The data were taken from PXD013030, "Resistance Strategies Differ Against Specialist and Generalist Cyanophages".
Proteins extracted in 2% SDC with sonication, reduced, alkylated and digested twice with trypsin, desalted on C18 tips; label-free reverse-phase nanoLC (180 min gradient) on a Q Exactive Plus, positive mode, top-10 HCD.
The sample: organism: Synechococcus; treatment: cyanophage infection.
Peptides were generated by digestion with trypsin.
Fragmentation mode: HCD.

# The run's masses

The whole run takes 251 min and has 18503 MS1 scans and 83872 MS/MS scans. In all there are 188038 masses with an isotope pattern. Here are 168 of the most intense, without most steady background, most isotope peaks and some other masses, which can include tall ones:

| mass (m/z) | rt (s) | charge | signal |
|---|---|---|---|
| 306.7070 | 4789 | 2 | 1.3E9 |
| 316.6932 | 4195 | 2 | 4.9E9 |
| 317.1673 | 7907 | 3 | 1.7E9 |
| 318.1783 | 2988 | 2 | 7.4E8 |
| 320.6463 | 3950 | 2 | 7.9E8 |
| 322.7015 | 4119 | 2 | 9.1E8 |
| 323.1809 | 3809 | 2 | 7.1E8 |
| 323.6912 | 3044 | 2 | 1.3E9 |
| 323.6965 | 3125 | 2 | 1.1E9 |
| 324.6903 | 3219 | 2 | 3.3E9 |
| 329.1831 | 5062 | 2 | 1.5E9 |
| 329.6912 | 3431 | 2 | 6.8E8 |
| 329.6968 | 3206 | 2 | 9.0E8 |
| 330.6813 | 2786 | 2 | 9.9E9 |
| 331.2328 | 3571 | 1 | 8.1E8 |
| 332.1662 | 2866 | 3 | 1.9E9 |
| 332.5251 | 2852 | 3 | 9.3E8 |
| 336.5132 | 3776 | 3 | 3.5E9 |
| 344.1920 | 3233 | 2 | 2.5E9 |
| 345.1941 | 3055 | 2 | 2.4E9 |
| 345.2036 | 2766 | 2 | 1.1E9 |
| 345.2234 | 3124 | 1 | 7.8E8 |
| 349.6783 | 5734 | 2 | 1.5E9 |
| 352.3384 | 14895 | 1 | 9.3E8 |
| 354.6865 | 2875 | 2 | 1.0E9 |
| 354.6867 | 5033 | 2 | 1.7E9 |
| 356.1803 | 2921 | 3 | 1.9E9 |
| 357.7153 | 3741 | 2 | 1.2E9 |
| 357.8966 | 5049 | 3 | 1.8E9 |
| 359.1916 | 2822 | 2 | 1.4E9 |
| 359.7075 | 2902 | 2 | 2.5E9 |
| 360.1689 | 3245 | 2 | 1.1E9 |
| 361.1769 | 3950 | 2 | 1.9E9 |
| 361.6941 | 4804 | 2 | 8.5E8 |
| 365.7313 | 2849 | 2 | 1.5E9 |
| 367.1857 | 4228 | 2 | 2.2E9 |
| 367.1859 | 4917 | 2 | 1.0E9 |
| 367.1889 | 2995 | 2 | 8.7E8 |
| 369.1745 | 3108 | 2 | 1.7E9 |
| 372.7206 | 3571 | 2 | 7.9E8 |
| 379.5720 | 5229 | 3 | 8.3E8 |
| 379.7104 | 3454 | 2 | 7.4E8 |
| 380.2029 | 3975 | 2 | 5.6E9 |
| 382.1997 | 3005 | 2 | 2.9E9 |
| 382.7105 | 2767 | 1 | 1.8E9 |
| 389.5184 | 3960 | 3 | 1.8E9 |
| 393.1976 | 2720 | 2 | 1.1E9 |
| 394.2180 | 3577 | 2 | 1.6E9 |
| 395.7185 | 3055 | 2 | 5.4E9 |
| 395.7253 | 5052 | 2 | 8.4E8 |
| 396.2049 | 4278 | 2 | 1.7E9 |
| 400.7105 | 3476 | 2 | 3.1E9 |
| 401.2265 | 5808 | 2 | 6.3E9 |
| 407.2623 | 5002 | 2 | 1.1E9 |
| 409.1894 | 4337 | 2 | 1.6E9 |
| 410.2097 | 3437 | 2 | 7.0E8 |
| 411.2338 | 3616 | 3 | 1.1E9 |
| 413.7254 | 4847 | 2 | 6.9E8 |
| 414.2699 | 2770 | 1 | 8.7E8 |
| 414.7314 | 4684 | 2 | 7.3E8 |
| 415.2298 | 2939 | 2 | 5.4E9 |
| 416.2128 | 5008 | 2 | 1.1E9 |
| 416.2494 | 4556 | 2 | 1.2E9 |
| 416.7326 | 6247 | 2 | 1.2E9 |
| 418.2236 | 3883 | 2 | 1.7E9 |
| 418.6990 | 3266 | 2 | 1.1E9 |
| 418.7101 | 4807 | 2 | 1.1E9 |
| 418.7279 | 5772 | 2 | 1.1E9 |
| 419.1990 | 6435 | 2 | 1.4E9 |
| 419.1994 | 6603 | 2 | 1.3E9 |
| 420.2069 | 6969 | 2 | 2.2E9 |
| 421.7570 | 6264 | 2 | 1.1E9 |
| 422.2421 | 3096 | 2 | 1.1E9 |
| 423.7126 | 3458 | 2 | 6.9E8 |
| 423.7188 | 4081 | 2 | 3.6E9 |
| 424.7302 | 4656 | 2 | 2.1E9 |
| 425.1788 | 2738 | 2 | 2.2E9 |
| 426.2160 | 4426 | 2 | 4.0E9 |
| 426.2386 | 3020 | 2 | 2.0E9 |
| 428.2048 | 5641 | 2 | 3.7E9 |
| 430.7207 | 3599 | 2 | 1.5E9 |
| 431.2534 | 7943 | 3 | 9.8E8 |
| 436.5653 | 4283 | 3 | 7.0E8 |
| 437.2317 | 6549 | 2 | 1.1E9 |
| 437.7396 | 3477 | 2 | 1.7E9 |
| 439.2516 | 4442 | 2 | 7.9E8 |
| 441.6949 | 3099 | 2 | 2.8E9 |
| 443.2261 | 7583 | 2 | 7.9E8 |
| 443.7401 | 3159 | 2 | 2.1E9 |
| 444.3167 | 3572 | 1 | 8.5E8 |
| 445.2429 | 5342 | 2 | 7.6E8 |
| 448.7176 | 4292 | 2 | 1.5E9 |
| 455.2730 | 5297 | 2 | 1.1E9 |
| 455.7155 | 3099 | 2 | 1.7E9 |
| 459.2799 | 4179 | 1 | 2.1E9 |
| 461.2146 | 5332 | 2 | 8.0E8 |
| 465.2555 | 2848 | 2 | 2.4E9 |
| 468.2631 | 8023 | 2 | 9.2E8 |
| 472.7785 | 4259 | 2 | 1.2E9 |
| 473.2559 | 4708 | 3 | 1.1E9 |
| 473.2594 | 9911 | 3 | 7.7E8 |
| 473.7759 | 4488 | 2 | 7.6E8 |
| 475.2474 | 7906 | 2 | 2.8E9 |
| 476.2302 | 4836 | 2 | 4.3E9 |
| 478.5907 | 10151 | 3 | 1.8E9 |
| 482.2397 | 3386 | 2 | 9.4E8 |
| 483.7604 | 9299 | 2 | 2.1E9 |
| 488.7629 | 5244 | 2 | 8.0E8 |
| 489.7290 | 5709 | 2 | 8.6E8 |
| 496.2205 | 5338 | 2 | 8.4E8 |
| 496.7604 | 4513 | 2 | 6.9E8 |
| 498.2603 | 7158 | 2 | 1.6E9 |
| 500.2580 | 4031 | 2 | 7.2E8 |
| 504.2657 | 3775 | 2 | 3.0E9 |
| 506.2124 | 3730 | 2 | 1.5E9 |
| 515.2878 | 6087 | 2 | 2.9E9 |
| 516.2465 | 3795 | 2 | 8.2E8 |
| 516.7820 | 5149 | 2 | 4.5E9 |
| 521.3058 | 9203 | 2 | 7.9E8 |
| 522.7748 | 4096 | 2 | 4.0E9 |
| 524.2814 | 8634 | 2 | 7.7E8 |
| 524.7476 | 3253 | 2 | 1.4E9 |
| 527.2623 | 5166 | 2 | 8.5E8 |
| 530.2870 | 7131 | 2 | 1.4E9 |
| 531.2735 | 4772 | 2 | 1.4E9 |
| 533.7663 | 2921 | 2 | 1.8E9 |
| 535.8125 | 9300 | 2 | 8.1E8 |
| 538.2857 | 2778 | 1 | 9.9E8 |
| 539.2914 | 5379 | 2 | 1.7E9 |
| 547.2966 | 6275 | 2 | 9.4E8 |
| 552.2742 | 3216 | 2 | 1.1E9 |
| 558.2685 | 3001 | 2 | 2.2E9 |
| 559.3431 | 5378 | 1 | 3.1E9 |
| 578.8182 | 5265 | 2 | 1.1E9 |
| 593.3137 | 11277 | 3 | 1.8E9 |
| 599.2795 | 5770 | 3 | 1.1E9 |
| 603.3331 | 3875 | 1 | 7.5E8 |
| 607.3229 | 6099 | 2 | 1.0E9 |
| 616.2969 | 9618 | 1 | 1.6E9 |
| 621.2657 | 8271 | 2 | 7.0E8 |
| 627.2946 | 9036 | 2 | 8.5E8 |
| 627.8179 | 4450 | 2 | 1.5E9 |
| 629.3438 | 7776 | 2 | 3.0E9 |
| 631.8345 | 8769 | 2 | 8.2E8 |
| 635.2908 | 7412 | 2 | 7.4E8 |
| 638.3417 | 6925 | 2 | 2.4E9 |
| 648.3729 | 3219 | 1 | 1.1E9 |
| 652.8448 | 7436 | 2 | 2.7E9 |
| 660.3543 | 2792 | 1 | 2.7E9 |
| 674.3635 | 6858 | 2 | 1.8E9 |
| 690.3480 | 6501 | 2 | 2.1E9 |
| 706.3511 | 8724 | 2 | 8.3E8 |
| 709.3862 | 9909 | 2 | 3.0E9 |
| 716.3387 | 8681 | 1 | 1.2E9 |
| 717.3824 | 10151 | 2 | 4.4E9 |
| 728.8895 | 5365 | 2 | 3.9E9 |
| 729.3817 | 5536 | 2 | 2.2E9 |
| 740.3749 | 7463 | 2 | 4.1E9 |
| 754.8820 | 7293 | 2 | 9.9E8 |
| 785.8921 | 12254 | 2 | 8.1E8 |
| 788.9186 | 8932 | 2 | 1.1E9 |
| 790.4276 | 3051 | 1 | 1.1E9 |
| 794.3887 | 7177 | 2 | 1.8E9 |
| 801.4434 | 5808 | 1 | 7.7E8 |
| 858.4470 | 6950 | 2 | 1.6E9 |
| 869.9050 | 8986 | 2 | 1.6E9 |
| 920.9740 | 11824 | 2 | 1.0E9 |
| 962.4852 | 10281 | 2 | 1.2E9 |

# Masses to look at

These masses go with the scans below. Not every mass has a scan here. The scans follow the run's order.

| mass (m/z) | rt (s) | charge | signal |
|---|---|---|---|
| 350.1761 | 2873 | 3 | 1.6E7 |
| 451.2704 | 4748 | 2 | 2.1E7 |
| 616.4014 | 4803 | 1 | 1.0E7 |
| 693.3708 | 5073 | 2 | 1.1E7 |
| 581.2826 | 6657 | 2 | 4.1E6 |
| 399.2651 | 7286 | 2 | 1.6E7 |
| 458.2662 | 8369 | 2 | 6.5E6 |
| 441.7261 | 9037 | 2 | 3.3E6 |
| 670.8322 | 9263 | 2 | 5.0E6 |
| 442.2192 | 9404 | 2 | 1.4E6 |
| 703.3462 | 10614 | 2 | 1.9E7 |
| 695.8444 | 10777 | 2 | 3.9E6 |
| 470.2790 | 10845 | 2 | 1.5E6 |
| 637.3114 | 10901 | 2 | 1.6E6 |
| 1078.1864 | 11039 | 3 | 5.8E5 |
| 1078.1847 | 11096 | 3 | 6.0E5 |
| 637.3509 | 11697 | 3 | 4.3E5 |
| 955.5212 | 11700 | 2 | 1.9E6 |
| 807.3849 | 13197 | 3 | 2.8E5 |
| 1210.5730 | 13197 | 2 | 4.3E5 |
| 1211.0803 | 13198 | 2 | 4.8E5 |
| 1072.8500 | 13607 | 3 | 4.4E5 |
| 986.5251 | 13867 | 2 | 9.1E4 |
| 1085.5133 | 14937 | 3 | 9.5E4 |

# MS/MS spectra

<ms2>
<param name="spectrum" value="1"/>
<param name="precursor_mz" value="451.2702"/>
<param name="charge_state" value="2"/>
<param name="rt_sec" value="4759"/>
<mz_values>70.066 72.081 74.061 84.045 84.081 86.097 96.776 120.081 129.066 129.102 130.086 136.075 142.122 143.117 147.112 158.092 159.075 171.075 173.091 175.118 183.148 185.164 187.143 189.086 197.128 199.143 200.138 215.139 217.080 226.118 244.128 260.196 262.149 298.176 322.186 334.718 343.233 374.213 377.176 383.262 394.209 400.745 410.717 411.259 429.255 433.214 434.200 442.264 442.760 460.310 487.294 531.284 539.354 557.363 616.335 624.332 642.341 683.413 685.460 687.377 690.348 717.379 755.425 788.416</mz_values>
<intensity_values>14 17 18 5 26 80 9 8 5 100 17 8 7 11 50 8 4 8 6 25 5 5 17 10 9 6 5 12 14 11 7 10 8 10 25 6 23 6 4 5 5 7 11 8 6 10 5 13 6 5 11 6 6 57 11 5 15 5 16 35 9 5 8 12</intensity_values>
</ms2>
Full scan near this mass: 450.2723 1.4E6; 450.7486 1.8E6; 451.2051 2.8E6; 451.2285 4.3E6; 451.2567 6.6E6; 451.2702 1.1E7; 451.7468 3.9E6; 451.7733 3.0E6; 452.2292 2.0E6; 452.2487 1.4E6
Possible sequences:
1. TDKPSIIK - 90%
2. TDKPSLIK - 5%
I/L variants: identical fragment masses.
Ions assigned under the best match:
129.102	y(1)-H2O
86.097	immonium L/I
557.363	y(5)
147.112	y(1)
84.081	immonium K-NH3
343.233	y(6) 2+
74.061	a(1)
130.086	y(1)-NH3
685.460	y(6)
642.341	b(6)
70.066	immonium P
217.080	b(2)
442.264	prec-H2O 2+
298.176	int PSI
189.086	a(2)
260.196	y(2)
411.259	int PSII
755.425	b(7)
400.745	y(7) 2+
244.128	int DK
539.354	y(5)-H2O
334.718	y(6)-NH3 2+
442.760	prec-NH3 2+
624.332	b(6)-H2O
460.310	y(4)

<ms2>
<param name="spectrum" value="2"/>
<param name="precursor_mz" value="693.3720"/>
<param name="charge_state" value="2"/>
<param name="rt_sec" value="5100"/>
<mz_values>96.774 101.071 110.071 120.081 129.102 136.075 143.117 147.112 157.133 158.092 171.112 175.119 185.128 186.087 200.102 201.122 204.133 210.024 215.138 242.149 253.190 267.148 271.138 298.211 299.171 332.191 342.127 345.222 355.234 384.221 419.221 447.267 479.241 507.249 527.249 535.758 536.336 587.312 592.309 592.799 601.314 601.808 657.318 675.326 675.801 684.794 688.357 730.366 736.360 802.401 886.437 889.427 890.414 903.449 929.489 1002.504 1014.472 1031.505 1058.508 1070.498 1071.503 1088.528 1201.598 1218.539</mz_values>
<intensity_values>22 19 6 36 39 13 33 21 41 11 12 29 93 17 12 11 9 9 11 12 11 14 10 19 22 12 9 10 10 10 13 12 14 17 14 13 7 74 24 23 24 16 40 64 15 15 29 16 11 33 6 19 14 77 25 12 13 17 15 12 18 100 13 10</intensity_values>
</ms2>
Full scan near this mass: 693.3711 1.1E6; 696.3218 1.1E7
Possible sequences:
1. ALIGQTNTPASGGAK - 99%
Ions assigned:
1088.528	y(12)
185.128	b(2)
903.449	y(10)
587.312	y(7)
157.133	a(2)
129.102	y(1)-H2O
802.401	y(9)
143.117	int IG-CO
688.357	y(8)
601.314	y(13) 2+
592.309	y(13)-H2O 2+
592.799	y(13)-NH3 2+
299.171	int IGQ
147.112	y(1)
298.211	b(3)
101.071	immonium Q
1071.503	y(12)-NH3
186.087	int GQ
1031.505	y(11)
507.249	y(11)-H2O 2+
535.758	y(12)-H2O 2+
419.221	y(5)
1014.472	y(11)-NH3
171.112	int IG
332.191	y(4)
158.092	int GQ-CO
201.122	y(2)-NH3
355.234	b(4)

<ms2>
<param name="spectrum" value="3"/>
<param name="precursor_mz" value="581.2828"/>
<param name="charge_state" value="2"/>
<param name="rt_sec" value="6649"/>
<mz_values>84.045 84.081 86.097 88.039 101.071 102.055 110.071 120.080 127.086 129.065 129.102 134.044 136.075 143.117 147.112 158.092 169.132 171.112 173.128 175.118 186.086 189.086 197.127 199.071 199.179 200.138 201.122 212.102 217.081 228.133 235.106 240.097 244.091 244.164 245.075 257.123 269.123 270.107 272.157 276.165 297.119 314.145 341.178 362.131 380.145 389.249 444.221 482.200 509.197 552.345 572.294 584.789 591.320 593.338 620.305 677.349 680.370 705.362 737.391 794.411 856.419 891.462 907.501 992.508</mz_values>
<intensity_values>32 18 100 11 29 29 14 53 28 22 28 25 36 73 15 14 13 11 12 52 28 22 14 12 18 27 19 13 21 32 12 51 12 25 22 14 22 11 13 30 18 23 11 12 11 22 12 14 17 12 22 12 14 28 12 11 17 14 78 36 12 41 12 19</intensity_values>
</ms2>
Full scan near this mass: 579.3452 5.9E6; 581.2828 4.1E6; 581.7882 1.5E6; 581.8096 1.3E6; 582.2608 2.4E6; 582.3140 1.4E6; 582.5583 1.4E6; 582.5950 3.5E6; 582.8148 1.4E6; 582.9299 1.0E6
Possible sequences:
1. [Gln->pyro-Glu]-QQGQGSGFITR - 99%
Ions assigned:
86.097	immonium L/I
737.391	y(7)
120.080	immonium F
175.118	y(1)
240.097	b(2)
84.045	a(1)
276.165	y(2)
101.071	immonium Q
593.338	y(5)
314.145	int QGQ
389.249	y(3)
269.123	a(3)
297.119	b(3)
680.370	y(6)
158.092	y(1)-NH3
482.200	b(5)
212.102	a(2)

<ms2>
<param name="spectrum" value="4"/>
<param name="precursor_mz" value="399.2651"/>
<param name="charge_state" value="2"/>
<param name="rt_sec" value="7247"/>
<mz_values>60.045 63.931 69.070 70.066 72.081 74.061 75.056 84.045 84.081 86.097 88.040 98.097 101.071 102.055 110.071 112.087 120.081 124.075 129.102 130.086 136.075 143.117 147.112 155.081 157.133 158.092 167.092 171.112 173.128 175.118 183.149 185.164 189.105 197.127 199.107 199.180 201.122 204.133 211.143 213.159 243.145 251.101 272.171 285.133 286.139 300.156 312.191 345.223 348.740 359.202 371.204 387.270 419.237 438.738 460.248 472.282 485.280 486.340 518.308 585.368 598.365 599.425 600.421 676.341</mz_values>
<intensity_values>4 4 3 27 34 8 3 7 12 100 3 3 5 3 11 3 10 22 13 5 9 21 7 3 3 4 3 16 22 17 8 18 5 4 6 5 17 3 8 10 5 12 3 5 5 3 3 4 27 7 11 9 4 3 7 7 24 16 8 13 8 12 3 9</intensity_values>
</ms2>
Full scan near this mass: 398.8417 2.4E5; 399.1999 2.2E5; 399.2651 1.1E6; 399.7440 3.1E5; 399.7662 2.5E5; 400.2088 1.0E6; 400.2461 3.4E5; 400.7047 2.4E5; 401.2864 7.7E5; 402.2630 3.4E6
Possible sequences:
1. TPLVLVR - 99%
Ions assigned:
86.097	immonium L/I
72.081	immonium V
70.066	immonium P
348.740	y(6) 2+
185.164	int LV-CO
175.118	y(1)
171.112	a(2)
486.340	y(4)
599.425	y(5)
213.159	int LV
387.270	y(3)
183.149	int PL-CO
211.143	int PL
74.061	a(1)
199.107	b(2)
158.092	y(1)-NH3
112.087	immonium R-NH3
312.191	b(3)

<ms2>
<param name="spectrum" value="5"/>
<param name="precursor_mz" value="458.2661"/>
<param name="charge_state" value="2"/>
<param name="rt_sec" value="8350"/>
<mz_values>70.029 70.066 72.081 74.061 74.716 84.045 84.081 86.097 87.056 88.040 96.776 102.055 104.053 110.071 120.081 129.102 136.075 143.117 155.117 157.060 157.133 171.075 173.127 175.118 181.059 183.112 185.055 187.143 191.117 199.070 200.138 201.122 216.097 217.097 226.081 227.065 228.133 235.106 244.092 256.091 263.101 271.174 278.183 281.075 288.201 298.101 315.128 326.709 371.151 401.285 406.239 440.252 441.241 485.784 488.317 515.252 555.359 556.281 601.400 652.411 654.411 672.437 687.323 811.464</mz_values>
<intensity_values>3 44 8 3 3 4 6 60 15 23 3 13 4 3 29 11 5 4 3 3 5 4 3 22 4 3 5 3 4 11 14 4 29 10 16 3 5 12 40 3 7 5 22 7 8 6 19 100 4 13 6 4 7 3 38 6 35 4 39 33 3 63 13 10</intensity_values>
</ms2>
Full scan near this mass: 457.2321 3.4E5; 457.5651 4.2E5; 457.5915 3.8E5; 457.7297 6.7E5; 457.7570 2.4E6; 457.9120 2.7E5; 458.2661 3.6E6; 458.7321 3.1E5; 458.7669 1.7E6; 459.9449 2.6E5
Possible sequences:
1. NEALSLLR - 99%
Ions assigned:
672.437	y(6)
86.097	immonium L/I
244.092	b(2)
601.400	y(5)
488.317	y(4)
216.097	a(2)
175.118	y(1)
315.128	b(3)
226.081	b(2)-H2O
87.056	a(1)
102.055	immonium E
401.285	y(3)
288.201	y(2)
298.101	b(3)-NH3
271.174	y(2)-NH3
84.045	immonium E-H2O
201.122	int LS
227.065	b(2)-NH3
183.112	int LS-H2O
173.127	int LS-CO

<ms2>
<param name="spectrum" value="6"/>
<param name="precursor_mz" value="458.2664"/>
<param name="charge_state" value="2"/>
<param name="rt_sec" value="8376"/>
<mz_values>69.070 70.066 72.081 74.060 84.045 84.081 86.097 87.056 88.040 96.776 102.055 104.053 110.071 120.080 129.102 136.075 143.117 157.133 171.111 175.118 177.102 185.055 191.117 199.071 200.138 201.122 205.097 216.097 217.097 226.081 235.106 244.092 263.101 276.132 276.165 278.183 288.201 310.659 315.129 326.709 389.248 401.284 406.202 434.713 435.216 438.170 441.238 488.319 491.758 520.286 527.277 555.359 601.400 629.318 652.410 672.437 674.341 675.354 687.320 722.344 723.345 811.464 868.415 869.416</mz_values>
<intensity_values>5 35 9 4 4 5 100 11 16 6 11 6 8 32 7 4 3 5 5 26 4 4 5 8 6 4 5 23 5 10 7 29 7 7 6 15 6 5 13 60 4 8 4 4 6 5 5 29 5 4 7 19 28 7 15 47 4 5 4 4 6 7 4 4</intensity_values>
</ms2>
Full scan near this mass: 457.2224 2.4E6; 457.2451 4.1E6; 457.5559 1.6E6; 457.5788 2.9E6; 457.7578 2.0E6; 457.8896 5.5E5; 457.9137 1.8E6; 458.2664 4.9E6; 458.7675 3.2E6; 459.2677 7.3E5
The same precursor as scan 5 and at about the same time. Shared peaks include that scan's b(2), b(3), y(1), y(2), y(3), y(4), y(5) and y(6).
Possible sequences:
1. NEALSLLR - 99%
Ions assigned:
86.097	immonium L/I
672.437	y(6)
244.092	b(2)
488.319	y(4)
601.400	y(5)
175.118	y(1)
216.097	a(2)
315.129	b(3)
87.056	a(1)
102.055	immonium E
226.081	b(2)-H2O
401.284	y(3)
288.201	y(2)
84.045	immonium E-H2O
201.122	int LS
Likely also present: ANHDPISDMLTR (3+, m/z 457.22): y(2) 276.165, y(3) 389.248, b(4) 438.170, y(4) 520.286, y(6) 722.344

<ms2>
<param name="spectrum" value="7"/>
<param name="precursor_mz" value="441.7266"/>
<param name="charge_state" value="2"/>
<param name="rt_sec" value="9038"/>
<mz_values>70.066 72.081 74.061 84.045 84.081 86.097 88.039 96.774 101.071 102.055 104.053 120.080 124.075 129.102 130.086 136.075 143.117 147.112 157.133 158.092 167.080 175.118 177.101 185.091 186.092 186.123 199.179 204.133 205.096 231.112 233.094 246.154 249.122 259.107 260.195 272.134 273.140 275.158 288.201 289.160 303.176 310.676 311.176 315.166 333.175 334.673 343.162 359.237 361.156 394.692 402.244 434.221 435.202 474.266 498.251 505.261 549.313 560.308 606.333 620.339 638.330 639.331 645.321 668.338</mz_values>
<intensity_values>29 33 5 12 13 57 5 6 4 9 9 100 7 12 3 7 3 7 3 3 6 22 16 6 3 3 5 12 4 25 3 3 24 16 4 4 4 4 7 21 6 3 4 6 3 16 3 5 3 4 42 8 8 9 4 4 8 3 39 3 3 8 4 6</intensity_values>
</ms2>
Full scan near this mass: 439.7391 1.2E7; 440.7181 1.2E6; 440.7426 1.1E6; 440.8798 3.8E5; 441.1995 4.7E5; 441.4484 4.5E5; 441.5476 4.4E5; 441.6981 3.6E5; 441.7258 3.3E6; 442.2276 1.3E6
Possible sequences:
1. EFGFLNR - 99%
Ions assigned:
120.080	immonium F
86.097	immonium L/I
402.244	y(3)
606.333	y(5)
249.122	a(2)
175.118	y(1)
289.160	y(2)
259.107	b(2)-H2O
177.101	int FG-CO
84.045	immonium E-H2O
102.055	a(1)
549.313	y(4)
275.158	y(4) 2+
205.096	int FG
272.134	y(2)-NH3
158.092	y(1)-NH3

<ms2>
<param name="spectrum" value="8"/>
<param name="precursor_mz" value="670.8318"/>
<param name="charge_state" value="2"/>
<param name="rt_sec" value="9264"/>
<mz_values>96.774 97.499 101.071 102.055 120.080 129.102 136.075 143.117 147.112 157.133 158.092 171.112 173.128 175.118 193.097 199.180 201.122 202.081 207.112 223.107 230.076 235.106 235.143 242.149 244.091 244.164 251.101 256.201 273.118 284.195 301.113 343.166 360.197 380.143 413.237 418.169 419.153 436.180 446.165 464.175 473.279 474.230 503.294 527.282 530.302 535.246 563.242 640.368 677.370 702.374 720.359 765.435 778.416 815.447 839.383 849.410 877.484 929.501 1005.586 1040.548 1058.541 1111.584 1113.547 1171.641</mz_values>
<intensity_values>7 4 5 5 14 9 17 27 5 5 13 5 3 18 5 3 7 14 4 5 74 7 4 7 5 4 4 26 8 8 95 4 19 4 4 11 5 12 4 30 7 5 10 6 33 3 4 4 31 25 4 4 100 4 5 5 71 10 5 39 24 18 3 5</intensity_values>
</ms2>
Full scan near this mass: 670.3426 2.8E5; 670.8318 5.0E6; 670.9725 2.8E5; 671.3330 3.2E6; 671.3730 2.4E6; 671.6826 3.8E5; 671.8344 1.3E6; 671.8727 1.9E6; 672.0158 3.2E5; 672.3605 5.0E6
Possible sequences:
1. [Carbamidomethyl]-GDAYVTFGLGQR - 65%
2. GD[Carbamidomethyl]AYVTFGLGQR - 5%
Too few site-determining ions to place the modification firmly.
Ions assigned under the best match:
778.416	y(7)
301.113	b(3)
230.076	b(2)
877.484	y(8)
1040.548	y(9)
530.302	y(5)
677.370	y(6)
464.175	b(4)
143.117	int GL-CO
360.197	y(3)
1111.584	y(10)
175.118	y(1)
136.075	immonium Y
202.081	a(2)
120.080	immonium F
158.092	y(1)-NH3
436.180	a(4)
273.118	a(3)
235.106	int AY
201.122	int VT
473.279	y(4)
171.112	int GL
101.071	immonium Q
446.165	b(4)-H2O
563.242	b(5)
207.112	int AY-CO
173.128	int VT-CO
535.246	a(5)

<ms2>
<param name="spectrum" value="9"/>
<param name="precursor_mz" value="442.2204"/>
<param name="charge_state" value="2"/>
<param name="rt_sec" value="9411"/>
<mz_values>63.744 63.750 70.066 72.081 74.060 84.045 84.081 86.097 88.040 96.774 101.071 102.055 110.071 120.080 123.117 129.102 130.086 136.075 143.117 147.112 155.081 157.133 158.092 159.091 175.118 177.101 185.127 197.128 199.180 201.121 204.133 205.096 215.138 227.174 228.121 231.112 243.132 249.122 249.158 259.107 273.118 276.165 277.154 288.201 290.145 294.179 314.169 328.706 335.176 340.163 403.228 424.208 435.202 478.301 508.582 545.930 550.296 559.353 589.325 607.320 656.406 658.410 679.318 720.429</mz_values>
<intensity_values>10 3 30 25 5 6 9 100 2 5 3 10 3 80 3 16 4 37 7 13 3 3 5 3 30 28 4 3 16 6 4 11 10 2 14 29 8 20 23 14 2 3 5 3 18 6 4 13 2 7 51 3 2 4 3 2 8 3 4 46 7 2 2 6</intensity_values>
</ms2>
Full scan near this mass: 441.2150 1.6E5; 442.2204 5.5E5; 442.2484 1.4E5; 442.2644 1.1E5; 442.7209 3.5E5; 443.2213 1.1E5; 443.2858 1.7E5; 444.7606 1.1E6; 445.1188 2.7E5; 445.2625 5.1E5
Relative to scan 7, this peptide measures about 0.99 Da heavier. Shared peaks include that scan's y(1). Moved by the same mass: scan 7's y(2) to 290.145, y(3) to 403.228, y(4) to 550.296, y(5) to 607.320.
Possible sequences:
1. EFGFLN[Deamidated]R - 99%
Ions assigned:
86.097	immonium L/I
120.080	immonium F
403.228	y(3)
607.320	y(5)
175.118	y(1)
177.101	int FG-CO
249.122	a(2)
290.145	y(2)
259.107	b(2)-H2O
205.096	int FG
102.055	a(1)
550.296	y(4)
84.045	immonium E-H2O
158.092	y(1)-NH3
273.118	y(2)-NH3

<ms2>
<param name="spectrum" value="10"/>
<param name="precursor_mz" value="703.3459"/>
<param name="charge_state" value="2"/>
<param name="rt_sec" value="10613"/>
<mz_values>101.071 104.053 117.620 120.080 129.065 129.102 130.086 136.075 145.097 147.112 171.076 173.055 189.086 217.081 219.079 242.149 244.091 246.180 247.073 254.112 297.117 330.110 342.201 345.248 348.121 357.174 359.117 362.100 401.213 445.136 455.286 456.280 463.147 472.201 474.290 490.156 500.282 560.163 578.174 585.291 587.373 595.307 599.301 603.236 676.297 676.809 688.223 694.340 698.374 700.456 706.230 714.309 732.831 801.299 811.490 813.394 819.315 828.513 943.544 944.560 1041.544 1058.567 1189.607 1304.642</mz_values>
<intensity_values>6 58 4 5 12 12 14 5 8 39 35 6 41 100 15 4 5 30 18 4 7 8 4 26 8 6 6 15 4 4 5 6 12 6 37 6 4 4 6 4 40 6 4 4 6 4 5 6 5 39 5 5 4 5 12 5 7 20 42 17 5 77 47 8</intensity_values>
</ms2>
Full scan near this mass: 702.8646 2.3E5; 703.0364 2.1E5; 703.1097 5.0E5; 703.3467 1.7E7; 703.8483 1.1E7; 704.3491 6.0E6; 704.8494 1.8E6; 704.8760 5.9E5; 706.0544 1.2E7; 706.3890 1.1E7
Possible sequences: unassigned

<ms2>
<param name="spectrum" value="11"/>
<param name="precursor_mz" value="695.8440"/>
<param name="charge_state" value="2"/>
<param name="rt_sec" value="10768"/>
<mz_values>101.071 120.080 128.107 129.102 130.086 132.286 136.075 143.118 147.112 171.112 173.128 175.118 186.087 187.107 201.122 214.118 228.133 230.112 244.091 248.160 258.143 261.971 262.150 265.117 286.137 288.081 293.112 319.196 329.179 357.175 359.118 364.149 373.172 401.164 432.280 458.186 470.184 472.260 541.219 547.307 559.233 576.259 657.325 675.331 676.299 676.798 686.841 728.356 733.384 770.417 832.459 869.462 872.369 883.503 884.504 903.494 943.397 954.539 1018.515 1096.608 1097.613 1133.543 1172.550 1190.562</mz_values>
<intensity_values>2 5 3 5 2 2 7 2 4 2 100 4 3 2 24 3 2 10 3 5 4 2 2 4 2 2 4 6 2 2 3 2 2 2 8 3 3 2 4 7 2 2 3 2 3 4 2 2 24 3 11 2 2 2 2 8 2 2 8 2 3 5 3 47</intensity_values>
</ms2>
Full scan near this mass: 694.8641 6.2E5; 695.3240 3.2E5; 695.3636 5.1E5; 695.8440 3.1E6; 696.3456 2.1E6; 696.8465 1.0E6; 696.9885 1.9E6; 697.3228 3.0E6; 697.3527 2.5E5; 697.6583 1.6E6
Possible sequences:
1. SIGDDAVWDLATK - 99%
Ions assigned:
173.128	a(2)
1190.562	y(11)
733.384	y(6)
201.122	b(2)
832.459	y(7)
1018.515	y(9)
903.494	y(8)
432.280	y(4)
547.307	y(5)
319.196	y(3)
129.102	y(1)-H2O
1133.543	y(10)
248.160	y(2)
147.112	y(1)
541.219	b(6)-H2O
258.143	b(3)
1172.550	y(11)-H2O
359.118	int GDDA
470.184	b(5)-H2O
288.081	int GDD
373.172	b(4)
143.118	int IG-CO
286.137	int IGD
171.112	int IG
686.841	prec-H2O 2+
401.164	int IGDD
559.233	b(6)
130.086	y(1)-NH3

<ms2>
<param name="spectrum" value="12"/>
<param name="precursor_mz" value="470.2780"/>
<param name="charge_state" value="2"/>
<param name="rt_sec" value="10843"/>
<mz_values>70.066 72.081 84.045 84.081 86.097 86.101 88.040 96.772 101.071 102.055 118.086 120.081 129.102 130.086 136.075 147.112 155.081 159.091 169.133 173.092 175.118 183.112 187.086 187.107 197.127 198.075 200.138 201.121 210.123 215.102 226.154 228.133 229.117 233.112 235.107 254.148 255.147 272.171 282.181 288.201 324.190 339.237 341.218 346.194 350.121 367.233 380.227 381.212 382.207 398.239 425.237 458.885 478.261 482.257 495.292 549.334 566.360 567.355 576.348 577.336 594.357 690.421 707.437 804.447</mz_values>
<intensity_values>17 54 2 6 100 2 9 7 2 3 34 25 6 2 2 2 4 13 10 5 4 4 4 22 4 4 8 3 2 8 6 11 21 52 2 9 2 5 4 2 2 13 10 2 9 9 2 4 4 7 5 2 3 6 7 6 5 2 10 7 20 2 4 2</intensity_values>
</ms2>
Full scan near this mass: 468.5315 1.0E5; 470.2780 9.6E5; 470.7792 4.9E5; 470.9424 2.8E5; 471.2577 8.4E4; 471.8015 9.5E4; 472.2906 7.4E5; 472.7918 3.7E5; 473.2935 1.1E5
Possible sequences:
1. QVIGPVLDV - 99%
Ions assigned:
86.097	immonium L/I
72.081	immonium V
233.112	y(2)
118.086	y(1)
229.117	int LD
594.357	b(6)
70.066	immonium P
228.133	b(2)
576.348	b(6)-H2O
341.218	b(3)
169.133	int PV-CO
254.148	int GPV
88.040	immonium D
367.233	int VIGP
215.102	y(2)-H2O
200.138	a(2)
398.239	b(4)
577.336	b(6)-NH3
495.292	b(5)
425.237	int PVLD
566.360	a(6)
197.127	int PV
155.081	int GP
707.437	b(7)
381.212	b(4)-NH3
478.261	b(5)-NH3
201.121	int LD-CO
84.045	immonium Q-NH3
210.123	b(2)-H2O
101.071	a(1)
346.194	y(3)
804.447	b(8)-H2O
380.227	b(4)-H2O
690.421	b(7)-NH3
324.190	b(3)-NH3

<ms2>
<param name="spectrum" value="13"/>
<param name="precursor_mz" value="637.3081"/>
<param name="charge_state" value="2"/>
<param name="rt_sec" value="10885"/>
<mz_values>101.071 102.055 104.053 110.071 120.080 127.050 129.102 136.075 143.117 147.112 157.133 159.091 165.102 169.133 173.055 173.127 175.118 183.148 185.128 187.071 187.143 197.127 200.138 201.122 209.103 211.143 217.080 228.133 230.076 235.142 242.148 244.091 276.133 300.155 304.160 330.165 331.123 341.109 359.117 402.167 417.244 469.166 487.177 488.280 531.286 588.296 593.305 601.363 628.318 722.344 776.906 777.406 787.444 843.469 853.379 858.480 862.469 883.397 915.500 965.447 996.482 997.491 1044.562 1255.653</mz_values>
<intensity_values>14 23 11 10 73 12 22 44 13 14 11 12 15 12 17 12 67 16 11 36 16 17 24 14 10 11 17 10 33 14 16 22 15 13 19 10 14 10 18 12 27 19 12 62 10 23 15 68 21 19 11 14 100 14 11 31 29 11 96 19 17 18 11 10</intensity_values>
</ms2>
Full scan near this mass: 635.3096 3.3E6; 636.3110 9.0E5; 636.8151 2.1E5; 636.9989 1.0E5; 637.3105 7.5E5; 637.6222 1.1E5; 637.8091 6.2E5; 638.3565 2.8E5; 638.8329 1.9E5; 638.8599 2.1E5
Possible sequences:
1. N[Deamidated]GGEGAWLALER - 99%
Ions assigned:
787.444	y(6)
915.500	y(8)
601.363	y(5)
175.118	y(1)
488.280	y(4)
187.071	int GE
230.076	b(3)
858.480	y(7)
417.244	y(3)
102.055	immonium E
244.091	int GGE
304.160	y(2)
469.166	b(6)-H2O
359.117	b(4)
173.055	b(2)
331.123	a(4)
159.091	immonium W
487.177	b(6)
185.128	int LA
157.133	int LA-CO
341.109	b(4)-H2O

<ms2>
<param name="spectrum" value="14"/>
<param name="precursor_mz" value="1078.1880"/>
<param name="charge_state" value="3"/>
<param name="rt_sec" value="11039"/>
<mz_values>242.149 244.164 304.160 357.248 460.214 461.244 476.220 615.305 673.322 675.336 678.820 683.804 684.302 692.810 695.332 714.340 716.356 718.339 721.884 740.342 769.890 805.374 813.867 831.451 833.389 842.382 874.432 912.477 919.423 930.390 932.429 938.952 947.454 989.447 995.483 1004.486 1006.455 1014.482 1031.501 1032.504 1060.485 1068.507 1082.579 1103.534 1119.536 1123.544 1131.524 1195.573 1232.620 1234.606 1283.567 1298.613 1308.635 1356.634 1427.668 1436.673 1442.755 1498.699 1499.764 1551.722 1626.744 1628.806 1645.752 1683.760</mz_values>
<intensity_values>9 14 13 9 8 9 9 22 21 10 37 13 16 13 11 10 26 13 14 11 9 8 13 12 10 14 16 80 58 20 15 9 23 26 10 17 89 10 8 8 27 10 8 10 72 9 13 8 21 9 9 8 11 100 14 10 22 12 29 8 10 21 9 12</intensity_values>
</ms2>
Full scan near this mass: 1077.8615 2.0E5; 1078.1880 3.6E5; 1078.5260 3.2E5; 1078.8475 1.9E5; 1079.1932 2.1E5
Possible sequences:
1. QIEEAFGVSAAASAGVVM[Oxidation]AAPGAAAGGGGGEVAEEK - 85%
Ions assigned:
1356.634	y(16)
678.820	y(16) 2+
1060.485	y(12)
989.447	y(11)
874.432	b(8)
932.429	y(10)
1427.668	y(17)
1131.524	y(13)
718.339	b(6)
1498.699	y(18)
1103.534	b(11)
714.340	y(17) 2+
1014.482	b(10)-H2O
1645.752	y(19)
242.149	b(2)
1032.504	b(10)

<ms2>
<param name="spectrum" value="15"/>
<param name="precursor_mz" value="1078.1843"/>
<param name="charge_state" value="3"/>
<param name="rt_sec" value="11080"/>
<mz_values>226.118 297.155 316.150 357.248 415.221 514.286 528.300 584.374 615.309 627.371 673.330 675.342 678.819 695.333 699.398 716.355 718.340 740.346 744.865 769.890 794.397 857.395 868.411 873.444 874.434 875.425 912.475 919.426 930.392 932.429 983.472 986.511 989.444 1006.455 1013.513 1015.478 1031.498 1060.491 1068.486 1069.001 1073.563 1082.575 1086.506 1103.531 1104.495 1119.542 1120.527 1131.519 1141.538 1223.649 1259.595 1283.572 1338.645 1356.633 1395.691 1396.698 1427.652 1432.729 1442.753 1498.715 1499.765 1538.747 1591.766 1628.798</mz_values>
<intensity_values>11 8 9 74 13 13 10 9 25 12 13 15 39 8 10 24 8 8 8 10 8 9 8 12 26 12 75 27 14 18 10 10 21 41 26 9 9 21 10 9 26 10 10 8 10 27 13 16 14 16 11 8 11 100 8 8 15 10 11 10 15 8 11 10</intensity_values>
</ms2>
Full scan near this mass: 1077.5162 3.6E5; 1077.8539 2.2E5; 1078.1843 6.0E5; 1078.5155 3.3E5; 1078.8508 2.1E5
The same precursor as scan 14. Recurring here: that scan's y(10), y(11), y(12), y(13), y(16), y(16) 2+, y(17) and y(18).
Possible sequences:
1. QIEEAFGVSAAASAGVVM[Oxidation]AAPGAAAGGGGGEVAEEK - 90%
Ions assigned:
1356.633	y(16)
678.819	y(16) 2+
874.434	b(8)
1060.491	y(12)
989.444	y(11)
932.429	y(10)
1131.519	y(13)
1427.652	y(17)
875.425	y(9)
1338.645	y(16)-H2O
226.118	int APG
1259.595	y(15)
1086.506	b(11)-NH3
1498.715	y(18)
1015.478	b(10)-NH3
857.395	b(8)-NH3
1103.531	b(11)
718.340	b(6)
297.155	int AAPG

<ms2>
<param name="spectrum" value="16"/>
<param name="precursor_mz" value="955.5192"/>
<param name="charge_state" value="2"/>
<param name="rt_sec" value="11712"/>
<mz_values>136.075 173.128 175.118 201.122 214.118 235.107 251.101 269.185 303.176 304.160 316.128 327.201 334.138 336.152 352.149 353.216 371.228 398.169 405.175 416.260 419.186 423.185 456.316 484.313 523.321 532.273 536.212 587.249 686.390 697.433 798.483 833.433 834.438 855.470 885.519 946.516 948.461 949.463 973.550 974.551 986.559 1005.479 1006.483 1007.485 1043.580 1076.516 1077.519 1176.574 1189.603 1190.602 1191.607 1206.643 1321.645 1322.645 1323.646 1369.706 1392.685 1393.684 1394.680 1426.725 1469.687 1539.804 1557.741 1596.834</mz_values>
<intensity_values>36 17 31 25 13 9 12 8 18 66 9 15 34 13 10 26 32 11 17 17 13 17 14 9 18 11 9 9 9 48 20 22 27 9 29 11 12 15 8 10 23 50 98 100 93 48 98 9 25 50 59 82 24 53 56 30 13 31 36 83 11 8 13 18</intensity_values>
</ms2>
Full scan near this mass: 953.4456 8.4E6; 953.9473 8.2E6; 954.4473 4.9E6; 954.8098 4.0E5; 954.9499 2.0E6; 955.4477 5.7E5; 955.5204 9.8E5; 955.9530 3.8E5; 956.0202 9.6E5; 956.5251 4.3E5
Possible sequences:
1. SLIGLGYYGTSTPALIQR - 99%
Ions assigned:
1043.580	y(10)
1426.725	y(13)
1206.643	y(11)
697.433	y(6)
136.075	immonium Y
371.228	b(4)
175.118	y(1)
1369.706	y(12)
885.519	y(8)
353.216	b(4)-H2O
201.122	b(2)
986.559	y(9)
798.483	y(7)
1596.834	y(15)
523.321	b(6)-H2O
303.176	y(2)
416.260	y(3)
173.128	a(2)
456.316	a(5)
946.516	prec-H2O 2+
686.390	b(7)-H2O
484.313	b(5)
1539.804	y(14)

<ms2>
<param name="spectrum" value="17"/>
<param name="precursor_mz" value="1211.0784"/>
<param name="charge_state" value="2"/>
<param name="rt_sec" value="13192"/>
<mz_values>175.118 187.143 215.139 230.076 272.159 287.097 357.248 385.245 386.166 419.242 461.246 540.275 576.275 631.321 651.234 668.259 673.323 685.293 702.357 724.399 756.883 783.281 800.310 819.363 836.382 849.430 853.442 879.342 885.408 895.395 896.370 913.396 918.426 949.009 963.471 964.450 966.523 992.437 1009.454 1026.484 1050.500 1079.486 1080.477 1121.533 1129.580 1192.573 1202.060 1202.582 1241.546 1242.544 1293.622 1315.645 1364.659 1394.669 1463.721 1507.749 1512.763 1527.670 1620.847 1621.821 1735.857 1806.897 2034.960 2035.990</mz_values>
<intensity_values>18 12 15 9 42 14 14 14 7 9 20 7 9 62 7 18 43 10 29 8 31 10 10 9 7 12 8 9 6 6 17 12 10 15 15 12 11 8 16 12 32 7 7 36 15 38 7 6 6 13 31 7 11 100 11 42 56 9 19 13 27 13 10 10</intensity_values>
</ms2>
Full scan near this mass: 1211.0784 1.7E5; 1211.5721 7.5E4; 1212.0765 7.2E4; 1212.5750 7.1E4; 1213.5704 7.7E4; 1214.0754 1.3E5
Possible sequences:
1. NDGVNNADLITTAASNFAPDMIR picked at isotope +1 - 99%
Ions assigned:
1394.669	y(13)
631.321	y(5)
1507.749	y(14)
1192.573	y(11)
1121.533	y(10)
1050.500	y(9)
1293.622	y(12)
702.357	y(6)
1735.857	y(16)
1620.847	y(15)
175.118	y(1)
668.259	b(7)-NH3
896.370	b(9)-NH3
1009.454	b(10)-NH3
215.139	int IT
963.471	y(8)
287.097	b(3)
1806.897	y(17)
1026.484	b(10)
849.430	y(7)
913.396	b(9)
187.143	int IT-CO
800.310	b(8)
783.281	b(8)-NH3
685.293	b(7)
230.076	b(2)
419.242	y(3)
386.166	b(4)
1202.060	prec-NH3 2+
895.395	b(9)-H2O
885.408	a(9)

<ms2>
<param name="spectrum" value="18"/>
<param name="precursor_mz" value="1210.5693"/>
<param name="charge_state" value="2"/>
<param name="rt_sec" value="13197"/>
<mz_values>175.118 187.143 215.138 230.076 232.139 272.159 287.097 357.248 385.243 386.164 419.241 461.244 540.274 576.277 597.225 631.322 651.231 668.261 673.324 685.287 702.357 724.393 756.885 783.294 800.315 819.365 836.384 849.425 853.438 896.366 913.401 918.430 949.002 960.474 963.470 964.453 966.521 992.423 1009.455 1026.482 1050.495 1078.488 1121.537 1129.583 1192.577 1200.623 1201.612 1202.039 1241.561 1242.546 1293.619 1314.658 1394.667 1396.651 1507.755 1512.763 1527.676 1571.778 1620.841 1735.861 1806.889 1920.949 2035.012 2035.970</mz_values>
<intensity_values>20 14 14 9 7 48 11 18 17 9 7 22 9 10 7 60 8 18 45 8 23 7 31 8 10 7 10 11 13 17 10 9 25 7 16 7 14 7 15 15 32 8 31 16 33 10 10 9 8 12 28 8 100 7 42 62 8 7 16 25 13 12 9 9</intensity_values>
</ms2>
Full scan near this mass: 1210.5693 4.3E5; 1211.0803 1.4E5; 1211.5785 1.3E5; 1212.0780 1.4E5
Possible sequences:
1. NDGVNNADLITTAASNFAPDMIR - 90%
Ions assigned:
1394.667	y(13)
631.322	y(5)
1507.755	y(14)
1192.577	y(11)
1050.495	y(9)
1121.537	y(10)
1293.619	y(12)
1735.861	y(16)
702.357	y(6)
175.118	y(1)
668.261	b(7)-NH3
896.366	b(9)-NH3
1620.841	y(15)
963.470	y(8)
1026.482	b(10)
1009.455	b(10)-NH3
215.138	int IT
187.143	int IT-CO
1806.889	y(17)
1920.949	y(18)
287.097	b(3)
849.425	y(7)
913.401	b(9)
800.315	b(8)
230.076	b(2)
386.164	b(4)
685.287	b(7)
783.294	b(8)-NH3
419.241	y(3)
597.225	b(6)-NH3

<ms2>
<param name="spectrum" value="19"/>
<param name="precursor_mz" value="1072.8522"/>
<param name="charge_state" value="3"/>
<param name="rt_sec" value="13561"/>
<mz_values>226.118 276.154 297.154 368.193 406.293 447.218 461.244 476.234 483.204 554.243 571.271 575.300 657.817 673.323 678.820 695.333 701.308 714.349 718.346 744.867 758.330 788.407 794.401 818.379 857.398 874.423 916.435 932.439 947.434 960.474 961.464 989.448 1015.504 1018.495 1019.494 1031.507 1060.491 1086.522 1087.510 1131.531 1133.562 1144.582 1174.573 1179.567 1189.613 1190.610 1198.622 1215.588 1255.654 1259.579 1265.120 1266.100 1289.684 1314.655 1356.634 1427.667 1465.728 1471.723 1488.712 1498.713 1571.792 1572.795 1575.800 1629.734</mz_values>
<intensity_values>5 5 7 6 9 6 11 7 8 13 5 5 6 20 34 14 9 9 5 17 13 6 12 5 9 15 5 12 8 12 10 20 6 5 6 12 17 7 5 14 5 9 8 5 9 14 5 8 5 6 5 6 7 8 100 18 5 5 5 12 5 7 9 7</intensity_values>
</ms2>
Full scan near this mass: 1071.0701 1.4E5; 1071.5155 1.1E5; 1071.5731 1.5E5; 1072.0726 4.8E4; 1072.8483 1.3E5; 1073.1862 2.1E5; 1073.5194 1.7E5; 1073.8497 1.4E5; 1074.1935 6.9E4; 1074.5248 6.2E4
Against scan 15, this peptide measures about 16.00 Da lighter. The peaks in common include scan 15's y(11), y(12), y(13), y(15), y(16), y(16) 2+, y(17) and y(18).
Possible sequences:
1. QIEEAFGVSAAASAGVVMAAPGAAAGGGGGEVAEEK - 99%
Ions assigned:
1356.634	y(16)
678.820	y(16) 2+
989.448	y(11)
1427.667	y(17)
1060.491	y(12)
874.423	b(8)
1131.531	y(13)
554.243	b(5)-NH3
758.330	b(7)-NH3
932.439	y(10)
1498.713	y(18)
961.464	b(9)
857.398	b(8)-NH3
701.308	b(6)-NH3
714.349	y(17) 2+
483.204	b(4)-NH3
1174.573	b(12)
1314.655	b(14)-H2O
476.234	y(4)
297.154	int AAPG
1629.734	y(19)
1086.522	b(11)-NH3
368.193	int PGAAA
1259.579	y(15)
226.118	int APG
571.271	b(5)
276.154	y(2)
818.379	y(8)
1488.712	b(16)
575.300	y(5)
1471.723	b(16)-NH3
718.346	b(6)

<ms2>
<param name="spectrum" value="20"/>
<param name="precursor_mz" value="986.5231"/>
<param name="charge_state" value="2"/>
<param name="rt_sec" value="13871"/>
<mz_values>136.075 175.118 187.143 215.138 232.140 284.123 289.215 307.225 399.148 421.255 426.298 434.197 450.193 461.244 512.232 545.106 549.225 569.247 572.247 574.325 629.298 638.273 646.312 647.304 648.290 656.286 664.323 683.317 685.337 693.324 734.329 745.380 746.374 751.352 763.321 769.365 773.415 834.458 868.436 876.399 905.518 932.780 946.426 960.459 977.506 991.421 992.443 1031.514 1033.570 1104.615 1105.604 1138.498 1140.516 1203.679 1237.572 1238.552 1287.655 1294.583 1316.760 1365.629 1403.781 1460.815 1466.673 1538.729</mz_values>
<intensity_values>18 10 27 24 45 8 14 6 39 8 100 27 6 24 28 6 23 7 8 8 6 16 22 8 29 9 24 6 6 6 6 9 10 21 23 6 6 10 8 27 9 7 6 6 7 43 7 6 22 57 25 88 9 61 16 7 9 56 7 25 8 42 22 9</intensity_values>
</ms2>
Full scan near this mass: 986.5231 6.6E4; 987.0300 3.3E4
Possible sequences:
1. DPADLGSIVAQAFLIAASGR - 99%
Ions assigned:
1203.679	y(12)
1104.615	y(11)
232.140	y(2)
1460.815	y(15)
399.148	b(4)
512.232	b(5)
461.244	y(5)
1033.570	y(10)
751.352	b(8)-H2O
638.273	b(7)-H2O
175.118	y(1)
656.286	b(7)
905.518	y(9)
284.123	b(3)
1403.781	y(14)
574.325	y(6)
868.436	b(9)
569.247	b(6)
1316.760	y(13)
977.506	prec-H2O 2+
769.365	b(8)

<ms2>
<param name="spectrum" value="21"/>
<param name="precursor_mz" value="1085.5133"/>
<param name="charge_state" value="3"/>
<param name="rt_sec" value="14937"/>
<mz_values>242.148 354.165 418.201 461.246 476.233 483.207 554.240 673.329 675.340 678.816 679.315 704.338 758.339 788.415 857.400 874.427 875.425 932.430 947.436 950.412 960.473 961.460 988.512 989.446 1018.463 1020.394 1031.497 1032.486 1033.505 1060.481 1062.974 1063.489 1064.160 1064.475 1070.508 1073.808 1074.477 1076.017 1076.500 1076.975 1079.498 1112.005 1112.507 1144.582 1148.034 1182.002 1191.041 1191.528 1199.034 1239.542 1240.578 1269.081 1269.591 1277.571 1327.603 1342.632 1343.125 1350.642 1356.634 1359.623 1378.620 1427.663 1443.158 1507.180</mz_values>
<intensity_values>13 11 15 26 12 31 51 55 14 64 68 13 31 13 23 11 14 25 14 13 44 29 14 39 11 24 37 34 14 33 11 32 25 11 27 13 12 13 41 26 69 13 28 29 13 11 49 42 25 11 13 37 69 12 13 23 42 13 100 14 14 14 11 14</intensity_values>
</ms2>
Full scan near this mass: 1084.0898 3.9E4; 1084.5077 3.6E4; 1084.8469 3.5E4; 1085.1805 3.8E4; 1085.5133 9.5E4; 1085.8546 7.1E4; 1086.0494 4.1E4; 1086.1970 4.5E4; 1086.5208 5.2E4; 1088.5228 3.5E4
Possible sequences: no confident match

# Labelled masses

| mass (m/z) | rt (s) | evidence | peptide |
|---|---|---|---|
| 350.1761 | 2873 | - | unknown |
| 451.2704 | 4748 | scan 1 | TDKPSIIK |
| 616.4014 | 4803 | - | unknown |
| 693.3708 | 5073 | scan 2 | ALIGQTNTPASGGAK |
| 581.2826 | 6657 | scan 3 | [Gln->pyro-Glu]-QQGQGSGFITR |
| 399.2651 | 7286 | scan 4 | TPLVLVR |
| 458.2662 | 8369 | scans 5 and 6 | NEALSLLR |
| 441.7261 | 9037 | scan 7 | EFGFLNR |
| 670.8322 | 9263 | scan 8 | [Carbamidomethyl]-GDAYVTFGLGQR (uncertain) |
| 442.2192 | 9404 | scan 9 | EFGFLN[Deamidated]R |
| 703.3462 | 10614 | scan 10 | unknown |
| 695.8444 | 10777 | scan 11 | SIGDDAVWDLATK |
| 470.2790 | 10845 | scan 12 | QVIGPVLDV |
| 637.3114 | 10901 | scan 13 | N[Deamidated]GGEGAWLALER |
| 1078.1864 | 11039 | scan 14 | QIEEAFGVSAAASAGVVM[Oxidation]AAPGAAAGGGGGEVAEEK |
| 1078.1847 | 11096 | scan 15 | QIEEAFGVSAAASAGVVM[Oxidation]AAPGAAAGGGGGEVAEEK |
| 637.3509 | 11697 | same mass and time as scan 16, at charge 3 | SLIGLGYYGTSTPALIQR |
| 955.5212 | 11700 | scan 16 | SLIGLGYYGTSTPALIQR |
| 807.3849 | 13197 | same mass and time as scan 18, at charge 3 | NDGVNNADLITTAASNFAPDMIR |
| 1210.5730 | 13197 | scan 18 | NDGVNNADLITTAASNFAPDMIR |
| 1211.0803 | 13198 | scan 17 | NDGVNNADLITTAASNFAPDMIR picked at isotope +1 |
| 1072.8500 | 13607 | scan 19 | QIEEAFGVSAAASAGVVMAAPGAAAGGGGGEVAEEK |
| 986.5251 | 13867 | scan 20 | DPADLGSIVAQAFLIAASGR |
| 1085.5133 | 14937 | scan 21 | unknown |